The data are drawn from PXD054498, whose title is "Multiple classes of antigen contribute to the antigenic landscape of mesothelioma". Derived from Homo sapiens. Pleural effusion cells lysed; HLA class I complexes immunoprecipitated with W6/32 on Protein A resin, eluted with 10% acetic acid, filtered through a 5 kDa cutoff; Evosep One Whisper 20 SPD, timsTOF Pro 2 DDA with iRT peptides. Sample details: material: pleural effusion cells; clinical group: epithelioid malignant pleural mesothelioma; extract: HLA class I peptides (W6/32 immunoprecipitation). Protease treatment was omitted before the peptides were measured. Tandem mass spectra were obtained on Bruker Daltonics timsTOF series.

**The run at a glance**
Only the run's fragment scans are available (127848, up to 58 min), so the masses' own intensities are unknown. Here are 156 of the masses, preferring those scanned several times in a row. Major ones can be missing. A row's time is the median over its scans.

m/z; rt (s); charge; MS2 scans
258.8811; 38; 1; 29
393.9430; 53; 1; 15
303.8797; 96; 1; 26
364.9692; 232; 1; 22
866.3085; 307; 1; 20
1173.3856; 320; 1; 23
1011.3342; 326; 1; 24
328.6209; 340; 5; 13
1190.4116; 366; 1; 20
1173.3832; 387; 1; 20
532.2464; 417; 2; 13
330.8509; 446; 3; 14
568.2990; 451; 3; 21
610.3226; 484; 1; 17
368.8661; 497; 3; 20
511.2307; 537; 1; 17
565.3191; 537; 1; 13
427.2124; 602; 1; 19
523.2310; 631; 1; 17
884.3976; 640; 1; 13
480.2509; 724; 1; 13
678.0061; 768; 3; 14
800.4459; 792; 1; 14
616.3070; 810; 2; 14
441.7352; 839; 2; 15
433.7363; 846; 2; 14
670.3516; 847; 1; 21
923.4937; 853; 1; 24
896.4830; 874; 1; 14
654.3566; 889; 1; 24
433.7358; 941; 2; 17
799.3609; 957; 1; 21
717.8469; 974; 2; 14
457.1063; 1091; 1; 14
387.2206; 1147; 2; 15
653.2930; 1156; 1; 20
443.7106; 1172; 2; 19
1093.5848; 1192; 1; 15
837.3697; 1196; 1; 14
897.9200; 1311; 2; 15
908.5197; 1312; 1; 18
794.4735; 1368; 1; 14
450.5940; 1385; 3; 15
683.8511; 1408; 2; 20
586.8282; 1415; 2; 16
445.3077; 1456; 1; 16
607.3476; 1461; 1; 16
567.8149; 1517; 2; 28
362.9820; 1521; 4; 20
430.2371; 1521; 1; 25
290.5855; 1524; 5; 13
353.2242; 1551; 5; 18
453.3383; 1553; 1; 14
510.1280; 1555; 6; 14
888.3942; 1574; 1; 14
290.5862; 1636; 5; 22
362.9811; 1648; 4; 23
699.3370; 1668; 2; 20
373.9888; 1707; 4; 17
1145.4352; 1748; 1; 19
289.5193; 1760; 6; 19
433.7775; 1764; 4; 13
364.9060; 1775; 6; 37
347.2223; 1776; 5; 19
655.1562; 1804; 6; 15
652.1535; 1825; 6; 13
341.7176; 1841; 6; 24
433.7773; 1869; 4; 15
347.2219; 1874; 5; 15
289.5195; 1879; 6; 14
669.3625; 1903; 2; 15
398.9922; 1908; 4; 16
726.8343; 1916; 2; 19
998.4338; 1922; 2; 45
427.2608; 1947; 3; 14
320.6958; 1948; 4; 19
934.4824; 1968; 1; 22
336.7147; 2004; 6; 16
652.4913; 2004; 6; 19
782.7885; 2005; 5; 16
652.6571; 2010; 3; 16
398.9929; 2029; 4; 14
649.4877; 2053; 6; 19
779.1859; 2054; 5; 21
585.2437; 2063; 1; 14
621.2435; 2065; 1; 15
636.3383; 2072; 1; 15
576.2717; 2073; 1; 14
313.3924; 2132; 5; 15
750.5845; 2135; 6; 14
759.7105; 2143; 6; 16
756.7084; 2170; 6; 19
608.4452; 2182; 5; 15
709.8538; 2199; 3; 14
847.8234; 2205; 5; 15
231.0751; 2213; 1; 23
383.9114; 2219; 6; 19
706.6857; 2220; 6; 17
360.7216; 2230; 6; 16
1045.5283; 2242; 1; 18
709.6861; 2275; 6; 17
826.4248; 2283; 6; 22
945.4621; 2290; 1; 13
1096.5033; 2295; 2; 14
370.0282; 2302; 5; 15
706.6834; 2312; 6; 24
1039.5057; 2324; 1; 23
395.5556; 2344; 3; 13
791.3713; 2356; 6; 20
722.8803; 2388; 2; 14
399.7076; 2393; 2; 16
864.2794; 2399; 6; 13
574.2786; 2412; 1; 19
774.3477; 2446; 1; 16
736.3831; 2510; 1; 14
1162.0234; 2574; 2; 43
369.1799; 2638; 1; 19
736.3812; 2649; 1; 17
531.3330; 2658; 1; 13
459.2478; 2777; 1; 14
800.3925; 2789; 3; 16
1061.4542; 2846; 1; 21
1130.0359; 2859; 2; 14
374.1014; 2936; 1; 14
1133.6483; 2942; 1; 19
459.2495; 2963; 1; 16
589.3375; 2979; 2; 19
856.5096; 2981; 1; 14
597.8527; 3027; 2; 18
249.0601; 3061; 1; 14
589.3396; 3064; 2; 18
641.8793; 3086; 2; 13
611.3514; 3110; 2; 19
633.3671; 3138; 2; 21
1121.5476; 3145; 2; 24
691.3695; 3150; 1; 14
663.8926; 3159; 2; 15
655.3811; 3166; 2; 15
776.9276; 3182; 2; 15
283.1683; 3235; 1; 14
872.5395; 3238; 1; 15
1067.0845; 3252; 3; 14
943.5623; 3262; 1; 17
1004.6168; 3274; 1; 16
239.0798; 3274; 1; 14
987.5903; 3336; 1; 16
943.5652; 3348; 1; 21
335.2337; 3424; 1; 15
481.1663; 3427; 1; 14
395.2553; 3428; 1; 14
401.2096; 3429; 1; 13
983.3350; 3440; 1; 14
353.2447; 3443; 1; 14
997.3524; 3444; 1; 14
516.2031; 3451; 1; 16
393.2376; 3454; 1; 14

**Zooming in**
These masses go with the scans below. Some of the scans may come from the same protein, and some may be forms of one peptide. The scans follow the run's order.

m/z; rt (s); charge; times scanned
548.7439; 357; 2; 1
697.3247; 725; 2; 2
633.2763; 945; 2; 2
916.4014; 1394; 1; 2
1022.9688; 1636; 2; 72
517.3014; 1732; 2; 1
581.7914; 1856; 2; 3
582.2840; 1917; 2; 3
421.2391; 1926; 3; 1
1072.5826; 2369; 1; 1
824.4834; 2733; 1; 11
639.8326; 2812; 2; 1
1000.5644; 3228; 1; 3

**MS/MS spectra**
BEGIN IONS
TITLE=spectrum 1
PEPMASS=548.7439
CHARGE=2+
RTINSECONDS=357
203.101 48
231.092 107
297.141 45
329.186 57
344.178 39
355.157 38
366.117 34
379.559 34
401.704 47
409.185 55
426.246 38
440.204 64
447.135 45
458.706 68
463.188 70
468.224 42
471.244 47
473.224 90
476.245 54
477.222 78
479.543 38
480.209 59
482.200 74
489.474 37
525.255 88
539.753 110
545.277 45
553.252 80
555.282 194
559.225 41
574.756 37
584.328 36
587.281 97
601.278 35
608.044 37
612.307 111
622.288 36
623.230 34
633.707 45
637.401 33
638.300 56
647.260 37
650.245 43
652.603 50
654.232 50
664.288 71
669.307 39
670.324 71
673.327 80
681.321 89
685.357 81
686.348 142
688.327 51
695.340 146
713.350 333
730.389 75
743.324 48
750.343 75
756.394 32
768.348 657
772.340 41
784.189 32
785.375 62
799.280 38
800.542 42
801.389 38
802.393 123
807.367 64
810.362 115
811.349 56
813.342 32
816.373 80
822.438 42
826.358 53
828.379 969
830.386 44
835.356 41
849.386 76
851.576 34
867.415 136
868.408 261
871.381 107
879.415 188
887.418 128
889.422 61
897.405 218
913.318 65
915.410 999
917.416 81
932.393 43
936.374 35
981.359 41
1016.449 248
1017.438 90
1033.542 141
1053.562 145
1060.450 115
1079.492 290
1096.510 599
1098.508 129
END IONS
Peak assignments: 329.19 b3 +ATR, 426.25 b4 +P, 555.28 b5 +E, 612.31 b6 +G, 713.35 b7 +T, 828.38 b8 +D, 915.41 b9 +S, 695.34 b7-H2O, 810.36 b8-H2O, 811.35 b8-NH3, 897.41 b9-H2O, 685.36 a7, 887.42 a9
Top candidate: ATRPEGTDSY
Conf.: 0.99
Source protein: Rho guanine nucleotide exchange factor 17 (ARHGEF17, Q96PE2)
Further peaks fit a co-eluting peptide: TEVSQKENY (2+, m/z 549.25): 231.09 b2, 553.25 y4, 681.32 y5, 768.35 y6, 802.39 b7, 867.42 y7

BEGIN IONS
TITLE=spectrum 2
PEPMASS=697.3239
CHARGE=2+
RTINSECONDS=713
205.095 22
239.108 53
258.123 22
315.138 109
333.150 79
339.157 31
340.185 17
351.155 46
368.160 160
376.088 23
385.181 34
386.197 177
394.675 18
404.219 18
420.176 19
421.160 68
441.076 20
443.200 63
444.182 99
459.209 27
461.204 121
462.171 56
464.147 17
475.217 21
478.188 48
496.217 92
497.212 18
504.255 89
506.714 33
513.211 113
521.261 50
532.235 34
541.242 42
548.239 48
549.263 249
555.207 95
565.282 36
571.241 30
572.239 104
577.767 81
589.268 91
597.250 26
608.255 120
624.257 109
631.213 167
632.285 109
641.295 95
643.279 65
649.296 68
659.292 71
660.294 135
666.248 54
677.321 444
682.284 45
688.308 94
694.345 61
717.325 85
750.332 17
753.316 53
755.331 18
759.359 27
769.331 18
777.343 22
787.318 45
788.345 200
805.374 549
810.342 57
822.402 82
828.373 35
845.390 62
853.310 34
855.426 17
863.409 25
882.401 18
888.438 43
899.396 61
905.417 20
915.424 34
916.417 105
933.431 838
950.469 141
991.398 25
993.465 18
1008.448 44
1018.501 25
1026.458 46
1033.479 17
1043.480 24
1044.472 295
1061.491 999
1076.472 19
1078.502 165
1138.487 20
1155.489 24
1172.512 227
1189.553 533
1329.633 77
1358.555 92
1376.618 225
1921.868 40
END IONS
Peak assignments: 205.10 y1 +W, 333.15 y2 +Q, 461.20 y3 +Q, 589.27 y4 +Q, 717.33 y5 +Q, 845.39 y6 +Q, 1008.45 y7 +Y, 386.20 b3 +KEQ, 549.26 b4 +Y, 677.32 b5 +Q, 339.16 b5(2+), 805.37 b6 +Q, 933.43 b7 +Q, 1061.49 b8 +Q, 1189.55 b9 +Q, 315.14 y2-H2O, 443.20 y3-H2O, 444.18 y3-NH3, 572.24 y4-NH3, 991.40 y7-NH3, 532.24 b4-NH3, 660.29 b5-NH3, 788.35 b6-NH3, 394.68 b6-NH3(2+), 915.42 b7-H2O, 916.42 b7-NH3, 1043.48 b8-H2O, 1044.47 b8-NH3, 1172.51 b9-NH3, 521.26 a4, 688.31 parent-H2O(2+), 385.18 int QQQ, 548.24 int QYQQ
Top candidate: KEQYQQQQQW
Conf.: 0.99
Source protein: Heterogeneous nuclear ribonucleoprotein D0 (HNRNPD, Q14103)

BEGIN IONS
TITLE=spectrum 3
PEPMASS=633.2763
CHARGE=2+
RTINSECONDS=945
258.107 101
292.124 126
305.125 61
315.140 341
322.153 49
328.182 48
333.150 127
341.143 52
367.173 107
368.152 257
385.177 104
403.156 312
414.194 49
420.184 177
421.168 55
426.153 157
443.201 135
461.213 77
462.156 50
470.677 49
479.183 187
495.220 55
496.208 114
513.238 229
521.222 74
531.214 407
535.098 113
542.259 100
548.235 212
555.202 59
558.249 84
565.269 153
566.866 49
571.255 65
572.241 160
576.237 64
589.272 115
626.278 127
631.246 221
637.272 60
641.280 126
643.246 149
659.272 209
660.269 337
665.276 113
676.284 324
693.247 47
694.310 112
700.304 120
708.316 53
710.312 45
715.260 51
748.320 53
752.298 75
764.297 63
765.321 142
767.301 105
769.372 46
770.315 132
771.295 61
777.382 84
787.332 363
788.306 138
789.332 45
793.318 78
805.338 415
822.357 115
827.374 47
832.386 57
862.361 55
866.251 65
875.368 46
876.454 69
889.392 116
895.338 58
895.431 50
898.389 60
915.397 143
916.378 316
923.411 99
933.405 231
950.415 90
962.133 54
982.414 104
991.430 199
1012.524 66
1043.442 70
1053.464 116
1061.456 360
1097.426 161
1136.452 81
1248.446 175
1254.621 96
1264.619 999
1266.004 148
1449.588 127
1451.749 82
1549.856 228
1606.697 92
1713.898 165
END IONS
Relative to scan 2, the neutral mass is about 128.10 Da lighter. Shared peaks include scan 2's y2, y3 and y4. Shifted by that mass: scan 2's b3 to 258.11 (b2 here), b4 to 421.17 (b3 here), b7 to 805.34 (b6 here), b8 to 933.41 (b7 here), b9 to 1061.46 (b8 here).
Peak assignments: 333.15 y2 +QW, 461.21 y3 +Q, 589.27 y4 +Q, 258.11 b2 +EQ, 421.17 b3 +Y, 805.34 b6 +QQQ, 933.41 b7 +Q, 1061.46 b8 +Q, 315.14 y2-H2O, 443.20 y3-H2O, 571.26 y4-H2O, 572.24 y4-NH3, 700.30 y5-NH3, 991.43 y7-NH3, 403.16 b3-H2O, 531.21 b4-H2O, 659.27 b5-H2O, 660.27 b5-NH3, 787.33 b6-H2O, 788.31 b6-NH3, 915.40 b7-H2O, 916.38 b7-NH3, 1043.44 b8-H2O, 385.18 int QQQ, 420.18 int QYQ, 513.24 int QQQQ, 548.24 int QYQQ
Top candidate: EQYQQQQQW
Conf.: 0.99
Source protein: Heterogeneous nuclear ribonucleoprotein D0 (HNRNPD, Q14103)

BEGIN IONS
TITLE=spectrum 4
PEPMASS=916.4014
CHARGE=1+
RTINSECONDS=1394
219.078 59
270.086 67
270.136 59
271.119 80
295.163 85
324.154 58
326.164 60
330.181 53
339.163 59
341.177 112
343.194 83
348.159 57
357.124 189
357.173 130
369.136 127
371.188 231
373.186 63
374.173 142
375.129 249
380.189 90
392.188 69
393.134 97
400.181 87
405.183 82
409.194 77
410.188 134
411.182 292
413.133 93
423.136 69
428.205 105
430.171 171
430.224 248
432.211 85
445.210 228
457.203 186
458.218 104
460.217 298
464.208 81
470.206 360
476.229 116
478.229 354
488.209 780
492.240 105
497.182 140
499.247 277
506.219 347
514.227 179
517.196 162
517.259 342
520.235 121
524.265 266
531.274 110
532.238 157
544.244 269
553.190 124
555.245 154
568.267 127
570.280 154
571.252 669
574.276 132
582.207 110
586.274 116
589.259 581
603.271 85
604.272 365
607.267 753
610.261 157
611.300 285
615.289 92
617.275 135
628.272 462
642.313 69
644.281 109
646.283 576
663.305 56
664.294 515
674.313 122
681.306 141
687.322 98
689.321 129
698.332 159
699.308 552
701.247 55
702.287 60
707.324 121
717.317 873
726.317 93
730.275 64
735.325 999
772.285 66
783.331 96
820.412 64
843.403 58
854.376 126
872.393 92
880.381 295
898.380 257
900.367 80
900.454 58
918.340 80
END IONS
Peak assignments: 411.18 y4, 524.27 y5 +L, 611.30 y6 +S, 698.33 y7 +S, 219.08 b2 +SM, 393.13 b4 +SS, 506.22 b5 +L, 607.27 b6 +T, 664.29 b7 +G, 735.33 b8 +A, 375.13 b4-H2O, 488.21 b5-H2O, 589.26 b6-H2O, 646.28 b7-H2O, 717.32 b8-H2O, 478.23 a5, 707.32 a8, 898.38 parent-H2O, 343.19 int LTGA
Top candidate: SMSSLTGAY
Conf.: 0.99
Source protein: Nuclear envelope pore membrane protein POM 121 (POM121, Q96HA1) (or a close relative)

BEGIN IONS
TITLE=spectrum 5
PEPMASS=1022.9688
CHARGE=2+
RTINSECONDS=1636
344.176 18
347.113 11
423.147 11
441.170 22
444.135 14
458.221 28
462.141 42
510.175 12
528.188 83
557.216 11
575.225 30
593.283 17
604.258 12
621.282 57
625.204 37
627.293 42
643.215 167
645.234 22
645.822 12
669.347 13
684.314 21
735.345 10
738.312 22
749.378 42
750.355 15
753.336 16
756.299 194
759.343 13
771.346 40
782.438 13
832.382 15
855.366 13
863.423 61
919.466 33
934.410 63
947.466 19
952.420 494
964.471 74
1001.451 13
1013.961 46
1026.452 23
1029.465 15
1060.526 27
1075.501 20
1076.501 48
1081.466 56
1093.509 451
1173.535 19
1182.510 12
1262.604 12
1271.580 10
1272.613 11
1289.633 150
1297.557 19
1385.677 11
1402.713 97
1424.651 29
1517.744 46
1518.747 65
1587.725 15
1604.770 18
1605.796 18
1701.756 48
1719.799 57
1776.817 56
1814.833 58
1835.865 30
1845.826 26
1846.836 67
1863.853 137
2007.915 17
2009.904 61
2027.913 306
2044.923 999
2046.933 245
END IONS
Peak assignments: none
Top candidate: unidentified

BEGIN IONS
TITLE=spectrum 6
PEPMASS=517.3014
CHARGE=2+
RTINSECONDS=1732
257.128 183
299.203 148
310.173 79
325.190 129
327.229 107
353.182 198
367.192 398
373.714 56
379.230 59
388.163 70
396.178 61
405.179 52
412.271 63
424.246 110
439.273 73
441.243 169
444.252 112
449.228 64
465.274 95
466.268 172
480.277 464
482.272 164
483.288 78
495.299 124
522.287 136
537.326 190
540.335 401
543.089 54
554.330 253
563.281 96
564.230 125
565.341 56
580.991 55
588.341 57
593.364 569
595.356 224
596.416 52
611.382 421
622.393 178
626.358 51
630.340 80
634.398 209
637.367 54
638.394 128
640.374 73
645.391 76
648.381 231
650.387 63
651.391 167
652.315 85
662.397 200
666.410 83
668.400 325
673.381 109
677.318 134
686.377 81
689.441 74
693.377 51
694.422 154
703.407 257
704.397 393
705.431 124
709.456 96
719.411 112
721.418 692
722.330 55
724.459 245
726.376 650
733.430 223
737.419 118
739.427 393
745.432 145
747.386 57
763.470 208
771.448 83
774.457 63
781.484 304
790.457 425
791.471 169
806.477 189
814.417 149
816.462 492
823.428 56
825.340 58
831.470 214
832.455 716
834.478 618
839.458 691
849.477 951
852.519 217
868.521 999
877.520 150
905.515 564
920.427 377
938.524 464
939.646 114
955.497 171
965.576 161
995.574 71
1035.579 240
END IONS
Peak assignments: 310.17 y2 +KY, 367.19 y3 +G, 480.28 y4 +L, 593.36 y5 +I, 721.42 y6 +Q, 849.48 y7 +Q, 441.24 b4, 554.33 b5 +I, 852.52 b8 +LGK, 704.40 y6-NH3, 832.46 y7-NH3, 650.39 b6-NH3, 299.20 int LGK, 483.29 int IQQI
Top candidate: AIQQILGKY
Conf.: 0.99
Source protein: Superkiller complex protein 3 (SKIC3, Q6PGP7)

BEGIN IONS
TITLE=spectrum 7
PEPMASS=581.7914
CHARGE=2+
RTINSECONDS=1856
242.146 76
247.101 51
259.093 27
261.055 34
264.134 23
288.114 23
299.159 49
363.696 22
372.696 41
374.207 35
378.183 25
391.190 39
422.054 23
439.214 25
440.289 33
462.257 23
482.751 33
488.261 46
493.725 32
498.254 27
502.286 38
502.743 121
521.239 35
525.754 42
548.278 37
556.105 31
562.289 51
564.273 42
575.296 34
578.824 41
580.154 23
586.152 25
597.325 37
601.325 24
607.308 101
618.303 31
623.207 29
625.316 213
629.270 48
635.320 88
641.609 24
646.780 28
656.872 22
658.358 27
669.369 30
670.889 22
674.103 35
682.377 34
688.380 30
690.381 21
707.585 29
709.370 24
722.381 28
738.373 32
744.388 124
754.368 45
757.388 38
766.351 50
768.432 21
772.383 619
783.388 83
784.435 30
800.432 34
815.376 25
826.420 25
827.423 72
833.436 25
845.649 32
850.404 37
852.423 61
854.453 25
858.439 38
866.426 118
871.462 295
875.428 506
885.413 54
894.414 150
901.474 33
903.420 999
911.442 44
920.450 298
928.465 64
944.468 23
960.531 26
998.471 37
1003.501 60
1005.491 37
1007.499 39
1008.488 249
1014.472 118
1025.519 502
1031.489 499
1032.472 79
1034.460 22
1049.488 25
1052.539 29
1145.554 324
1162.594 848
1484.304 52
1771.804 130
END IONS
Peak assignments: 391.19 y3 +MQL, 928.47 y7, 1025.52 y8 +P, 462.26 b4, 625.32 b5 +Y, 772.38 b6 +F, 903.42 b7 +M, 1031.49 b8 +Q, 242.15 y2-H2O, 521.24 y4-NH3, 911.44 y7-NH3, 1008.49 y8-NH3, 607.31 b5-H2O, 754.37 b6-H2O, 378.18 b6-NH3(2+), 885.41 b7-H2O, 1014.47 b8-NH3, 597.33 a5, 744.39 a6, 875.43 a7, 488.26 int PRAY, 635.32 int PRAYF
Top candidate: HPRAYFMQL
Conf.: 0.80
Not ruled out: HPARYFMQL, 0.20
Source protein: DNA-directed RNA polymerase III subunit RPC10 (POLR3K, Q9Y2Y1), if the peptide is right

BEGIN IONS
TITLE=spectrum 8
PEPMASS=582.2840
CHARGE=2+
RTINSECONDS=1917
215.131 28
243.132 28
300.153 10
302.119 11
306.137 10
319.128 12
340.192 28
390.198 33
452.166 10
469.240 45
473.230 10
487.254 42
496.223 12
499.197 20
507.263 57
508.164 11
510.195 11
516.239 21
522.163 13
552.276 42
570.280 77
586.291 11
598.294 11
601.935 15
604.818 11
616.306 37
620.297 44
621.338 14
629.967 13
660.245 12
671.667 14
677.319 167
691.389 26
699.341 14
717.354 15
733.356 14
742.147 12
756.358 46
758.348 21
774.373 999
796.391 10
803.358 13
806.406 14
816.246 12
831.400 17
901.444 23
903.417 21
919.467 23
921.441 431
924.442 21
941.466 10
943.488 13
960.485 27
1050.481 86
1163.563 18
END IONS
Peak assignments: 620.30 y5, 677.32 y6 +G, 774.37 y7 +P, 921.44 y8 +F, 1050.48 y9 +E, 243.13 b2 +IE, 390.20 b3 +F, 487.25 b4 +P, 756.36 y7-H2O, 903.42 y8-H2O, 469.24 b4-H2O, 941.47 b9-H2O, 1163.56 parent, 340.19 int PGGK, 570.28 int PGGKET
Top candidate: IEFPGGKETW
Conf.: 0.99
Source protein: Interleukin-12 receptor subunit beta-1 (IL12RB1, P42701)

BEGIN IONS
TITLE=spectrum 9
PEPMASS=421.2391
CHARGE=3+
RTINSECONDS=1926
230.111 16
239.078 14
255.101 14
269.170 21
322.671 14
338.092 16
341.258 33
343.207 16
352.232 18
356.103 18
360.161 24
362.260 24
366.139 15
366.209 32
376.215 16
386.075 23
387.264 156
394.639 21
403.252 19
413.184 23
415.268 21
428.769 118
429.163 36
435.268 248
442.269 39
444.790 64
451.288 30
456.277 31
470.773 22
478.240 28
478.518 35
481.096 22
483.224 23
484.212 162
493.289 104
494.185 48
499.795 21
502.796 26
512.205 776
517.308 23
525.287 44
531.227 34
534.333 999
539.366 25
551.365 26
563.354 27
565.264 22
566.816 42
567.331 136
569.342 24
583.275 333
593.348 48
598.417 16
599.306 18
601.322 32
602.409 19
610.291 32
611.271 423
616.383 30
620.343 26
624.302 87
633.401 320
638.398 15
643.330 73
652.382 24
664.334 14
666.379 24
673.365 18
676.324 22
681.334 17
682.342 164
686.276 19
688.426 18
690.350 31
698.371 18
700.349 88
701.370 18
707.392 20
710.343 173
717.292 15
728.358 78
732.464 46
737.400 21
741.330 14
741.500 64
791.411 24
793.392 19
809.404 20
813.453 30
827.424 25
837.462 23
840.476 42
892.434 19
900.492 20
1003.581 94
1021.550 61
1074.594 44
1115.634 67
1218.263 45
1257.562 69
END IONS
Peak assignments: 435.27 y3 +IRF, 534.33 y4 +V, 633.40 y5 +V, 732.46 y6 +V, 444.79 y7(2+) +R, 1003.58 y8 +D, 566.82 y9(2+) +E, 728.36 b6, 827.42 b7 +V, 470.77 b8(2+) +I, 517.31 y4-NH3, 616.38 y5-NH3, 493.29 y8-H2O(2+), 1115.63 y9-NH3, 356.10 b3-H2O, 512.21 b4-H2O, 611.27 b5-H2O, 710.34 b6-H2O, 809.40 b7-H2O, 700.35 a6
Top candidate: EEDRVVVIRF
Conf.: 0.90
Source protein: Thioredoxin-like protein 4A (TXNL4A, P83876)

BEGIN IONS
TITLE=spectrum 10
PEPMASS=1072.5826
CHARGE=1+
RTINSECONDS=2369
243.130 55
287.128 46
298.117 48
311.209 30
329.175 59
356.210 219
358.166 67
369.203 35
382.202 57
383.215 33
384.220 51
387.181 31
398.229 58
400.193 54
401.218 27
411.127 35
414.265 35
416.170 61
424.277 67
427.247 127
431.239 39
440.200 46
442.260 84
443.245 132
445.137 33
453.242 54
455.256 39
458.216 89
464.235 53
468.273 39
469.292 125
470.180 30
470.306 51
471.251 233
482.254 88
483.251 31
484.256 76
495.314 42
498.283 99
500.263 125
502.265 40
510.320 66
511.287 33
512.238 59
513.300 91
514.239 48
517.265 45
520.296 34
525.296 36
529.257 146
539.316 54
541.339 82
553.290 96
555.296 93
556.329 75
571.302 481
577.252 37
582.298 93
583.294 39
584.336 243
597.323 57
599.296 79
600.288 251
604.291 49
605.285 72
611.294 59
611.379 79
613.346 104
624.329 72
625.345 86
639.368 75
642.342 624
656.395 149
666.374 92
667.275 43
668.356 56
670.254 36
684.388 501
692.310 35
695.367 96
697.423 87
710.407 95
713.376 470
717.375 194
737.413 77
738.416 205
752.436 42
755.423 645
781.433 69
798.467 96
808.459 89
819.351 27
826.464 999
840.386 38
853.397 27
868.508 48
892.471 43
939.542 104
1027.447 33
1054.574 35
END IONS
Peak assignments: 517.27 y6, 604.29 y7 +S, 717.38 y8 +I, 243.13 b2 +IE, 356.21 b3 +I, 469.29 b4 +I, 556.33 b5 +S, 613.35 b6 +G, 684.39 b7 +A, 755.42 b8 +A, 826.46 b9 +A, 939.54 b10 +L, 666.37 b7-H2O, 737.41 b8-H2O, 808.46 b9-H2O, 656.40 a7, 798.47 a9, 1054.57 parent-H2O, 287.13 int SGAA, 329.18 int ISGA, 443.25 int EIIS
Top candidate: IEIISGAAALD
Conf.: 0.99
Source protein: ATP synthase F(1) complex subunit gamma, mitochondrial (ATP5F1C, P36542)

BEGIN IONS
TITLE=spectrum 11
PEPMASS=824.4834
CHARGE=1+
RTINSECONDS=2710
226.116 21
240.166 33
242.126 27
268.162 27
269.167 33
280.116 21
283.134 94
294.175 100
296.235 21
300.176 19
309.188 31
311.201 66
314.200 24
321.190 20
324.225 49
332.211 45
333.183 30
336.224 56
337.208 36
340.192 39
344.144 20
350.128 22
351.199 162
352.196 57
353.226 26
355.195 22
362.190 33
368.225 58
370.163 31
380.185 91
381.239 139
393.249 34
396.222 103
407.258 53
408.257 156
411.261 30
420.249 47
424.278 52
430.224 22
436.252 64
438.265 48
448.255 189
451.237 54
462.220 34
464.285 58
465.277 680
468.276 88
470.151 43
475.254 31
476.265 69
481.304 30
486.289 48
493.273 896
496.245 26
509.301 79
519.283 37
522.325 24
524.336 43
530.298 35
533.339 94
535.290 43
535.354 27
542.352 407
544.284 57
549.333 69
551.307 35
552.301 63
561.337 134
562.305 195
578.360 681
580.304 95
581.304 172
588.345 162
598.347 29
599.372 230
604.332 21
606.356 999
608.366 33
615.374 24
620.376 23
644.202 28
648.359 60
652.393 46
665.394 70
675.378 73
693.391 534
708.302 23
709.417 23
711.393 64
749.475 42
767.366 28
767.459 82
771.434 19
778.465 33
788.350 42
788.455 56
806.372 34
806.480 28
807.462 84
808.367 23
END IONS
Peak assignments: 332.21 y3 +LSL, 542.35 y5 +PI, 599.37 y6 +G, 767.46 y8 +PA, 226.12 b3 +GPA, 283.13 b4 +G, 380.19 b5 +P, 493.27 b6 +I, 606.36 b7 +L, 693.39 b8 +S, 314.20 y3-H2O, 524.34 y5-H2O, 652.39 y7-H2O, 475.25 b6-H2O, 588.35 b7-H2O, 675.38 b8-H2O, 352.20 a5, 465.28 a6, 578.36 a7, 665.39 a8, 806.48 parent-H2O, 807.46 parent-NH3, 268.16 int GPI, 324.23 int PIL, 411.26 int PILS, 436.25 int PAGPI, 549.33 int PAGPIL
Top candidate: GPAGPILSL
Conf.: 0.95
Source protein: MKI67 FHA domain-interacting nucleolar phosphoprotein (NIFK, Q9BYG3)

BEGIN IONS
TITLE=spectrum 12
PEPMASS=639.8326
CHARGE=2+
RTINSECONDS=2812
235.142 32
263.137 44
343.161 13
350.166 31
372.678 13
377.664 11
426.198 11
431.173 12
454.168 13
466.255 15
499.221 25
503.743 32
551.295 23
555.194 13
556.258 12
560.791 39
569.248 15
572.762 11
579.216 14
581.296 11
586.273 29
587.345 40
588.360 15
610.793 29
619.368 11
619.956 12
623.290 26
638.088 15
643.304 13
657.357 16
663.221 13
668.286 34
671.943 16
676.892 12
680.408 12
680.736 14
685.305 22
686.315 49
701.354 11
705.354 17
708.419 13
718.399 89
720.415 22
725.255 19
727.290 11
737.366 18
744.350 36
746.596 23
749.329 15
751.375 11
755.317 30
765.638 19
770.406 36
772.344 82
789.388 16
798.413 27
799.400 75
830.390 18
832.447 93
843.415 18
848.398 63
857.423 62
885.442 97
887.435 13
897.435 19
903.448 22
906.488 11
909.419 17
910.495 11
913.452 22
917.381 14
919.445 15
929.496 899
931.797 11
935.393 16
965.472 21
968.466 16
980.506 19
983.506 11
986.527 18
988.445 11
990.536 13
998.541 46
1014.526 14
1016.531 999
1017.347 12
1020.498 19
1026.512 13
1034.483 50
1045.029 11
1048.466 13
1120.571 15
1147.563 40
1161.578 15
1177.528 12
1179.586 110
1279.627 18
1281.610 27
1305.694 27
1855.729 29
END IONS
Peak assignments: 718.40 y5, 832.45 y6 +N, 929.50 y7 +P, 1016.53 y8 +S, 1179.59 y9 +Y, 263.14 b2 +VY, 350.17 b3 +S, 848.40 b7, 1034.48 b8 +W, 1147.56 b9 +I, 1161.58 y9-H2O, 581.30 y9-H2O(2+), 830.39 b7-H2O, 235.14 a2, 798.41 int PNMRWI
Top candidate: VYSPNMRWII
Conf.: 0.99
Source protein: AMP deaminase 3 (AMPD3, Q01432)

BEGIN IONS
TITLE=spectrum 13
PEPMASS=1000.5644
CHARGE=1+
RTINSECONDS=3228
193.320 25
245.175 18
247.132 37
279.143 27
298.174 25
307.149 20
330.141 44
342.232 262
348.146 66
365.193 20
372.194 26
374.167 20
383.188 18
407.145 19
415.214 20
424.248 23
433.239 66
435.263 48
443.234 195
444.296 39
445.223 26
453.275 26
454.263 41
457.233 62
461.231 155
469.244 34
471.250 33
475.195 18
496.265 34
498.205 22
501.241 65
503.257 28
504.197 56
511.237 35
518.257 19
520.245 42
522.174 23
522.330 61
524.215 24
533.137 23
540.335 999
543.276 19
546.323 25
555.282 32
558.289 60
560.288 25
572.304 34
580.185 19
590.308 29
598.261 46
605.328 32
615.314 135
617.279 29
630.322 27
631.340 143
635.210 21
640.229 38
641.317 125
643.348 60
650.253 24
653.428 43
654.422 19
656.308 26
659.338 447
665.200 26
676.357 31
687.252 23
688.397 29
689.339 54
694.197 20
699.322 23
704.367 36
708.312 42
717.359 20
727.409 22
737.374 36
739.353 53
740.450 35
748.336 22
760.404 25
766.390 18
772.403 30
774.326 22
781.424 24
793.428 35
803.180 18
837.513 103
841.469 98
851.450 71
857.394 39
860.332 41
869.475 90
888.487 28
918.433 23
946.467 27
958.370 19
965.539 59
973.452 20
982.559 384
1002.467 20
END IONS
Peak assignments: 245.18 y2 +LL, 342.23 y3 +P, 540.34 y5 +PT, 653.43 y6 +L, 740.45 y7 +S, 837.51 y8 +P, 348.15 b3 +YPS, 461.23 b4 +L, 558.29 b5 +P, 659.34 b6 +T, 869.48 b8 +PL, 522.33 y5-H2O, 443.23 b4-H2O, 641.32 b6-H2O, 851.45 b8-H2O, 433.24 a4, 631.34 a6, 841.47 a8, 982.56 parent-H2O, 298.17 int PSL, 654.42 y6 isotope
Top candidate: YPSLPTPLL
Conf.: 0.99
Source protein: Nuclear envelope pore membrane protein POM 121 (POM121, Q96HA1) (or a close relative)

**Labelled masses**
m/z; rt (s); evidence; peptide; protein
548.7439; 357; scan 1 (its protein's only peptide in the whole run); ATRPEGTDSY; ARHGEF17 (rests on one peptide)
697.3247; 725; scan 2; KEQYQQQQQW; HNRNPD
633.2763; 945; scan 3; EQYQQQQQW; HNRNPD
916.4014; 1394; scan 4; SMSSLTGAY; POM121 (or a close relative)
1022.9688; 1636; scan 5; unknown; -
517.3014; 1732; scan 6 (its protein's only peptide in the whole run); AIQQILGKY; SKIC3 (rests on one peptide)
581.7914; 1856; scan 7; HPRAYFMQL (uncertain); POLR3K, if the peptide is right
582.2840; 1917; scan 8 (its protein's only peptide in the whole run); IEFPGGKETW; IL12RB1 (rests on one peptide)
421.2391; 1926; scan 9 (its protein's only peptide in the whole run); EEDRVVVIRF; TXNL4A (rests on one peptide)
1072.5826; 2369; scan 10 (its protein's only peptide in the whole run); IEIISGAAALD; ATP5F1C (rests on one peptide)
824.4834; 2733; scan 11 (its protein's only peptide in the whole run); GPAGPILSL; NIFK (rests on one peptide)
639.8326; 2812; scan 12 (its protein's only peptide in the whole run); VYSPNMRWII; AMPD3 (rests on one peptide)
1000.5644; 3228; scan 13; YPSLPTPLL; POM121 (or a close relative)

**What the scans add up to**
- Scans 2 and 3: 2 peptides of Heterogeneous nuclear ribonucleoprotein D0 (HNRNPD, Q14103). These scans cover residues 260-269 of its 355 residues.
- Scans 4 and 13: 2 peptides of Nuclear envelope pore membrane protein POM 121 (POM121, Q96HA1). These scans cover residues 198-206 and 393-401 of its 1249 residues. Each could also come from a close relative.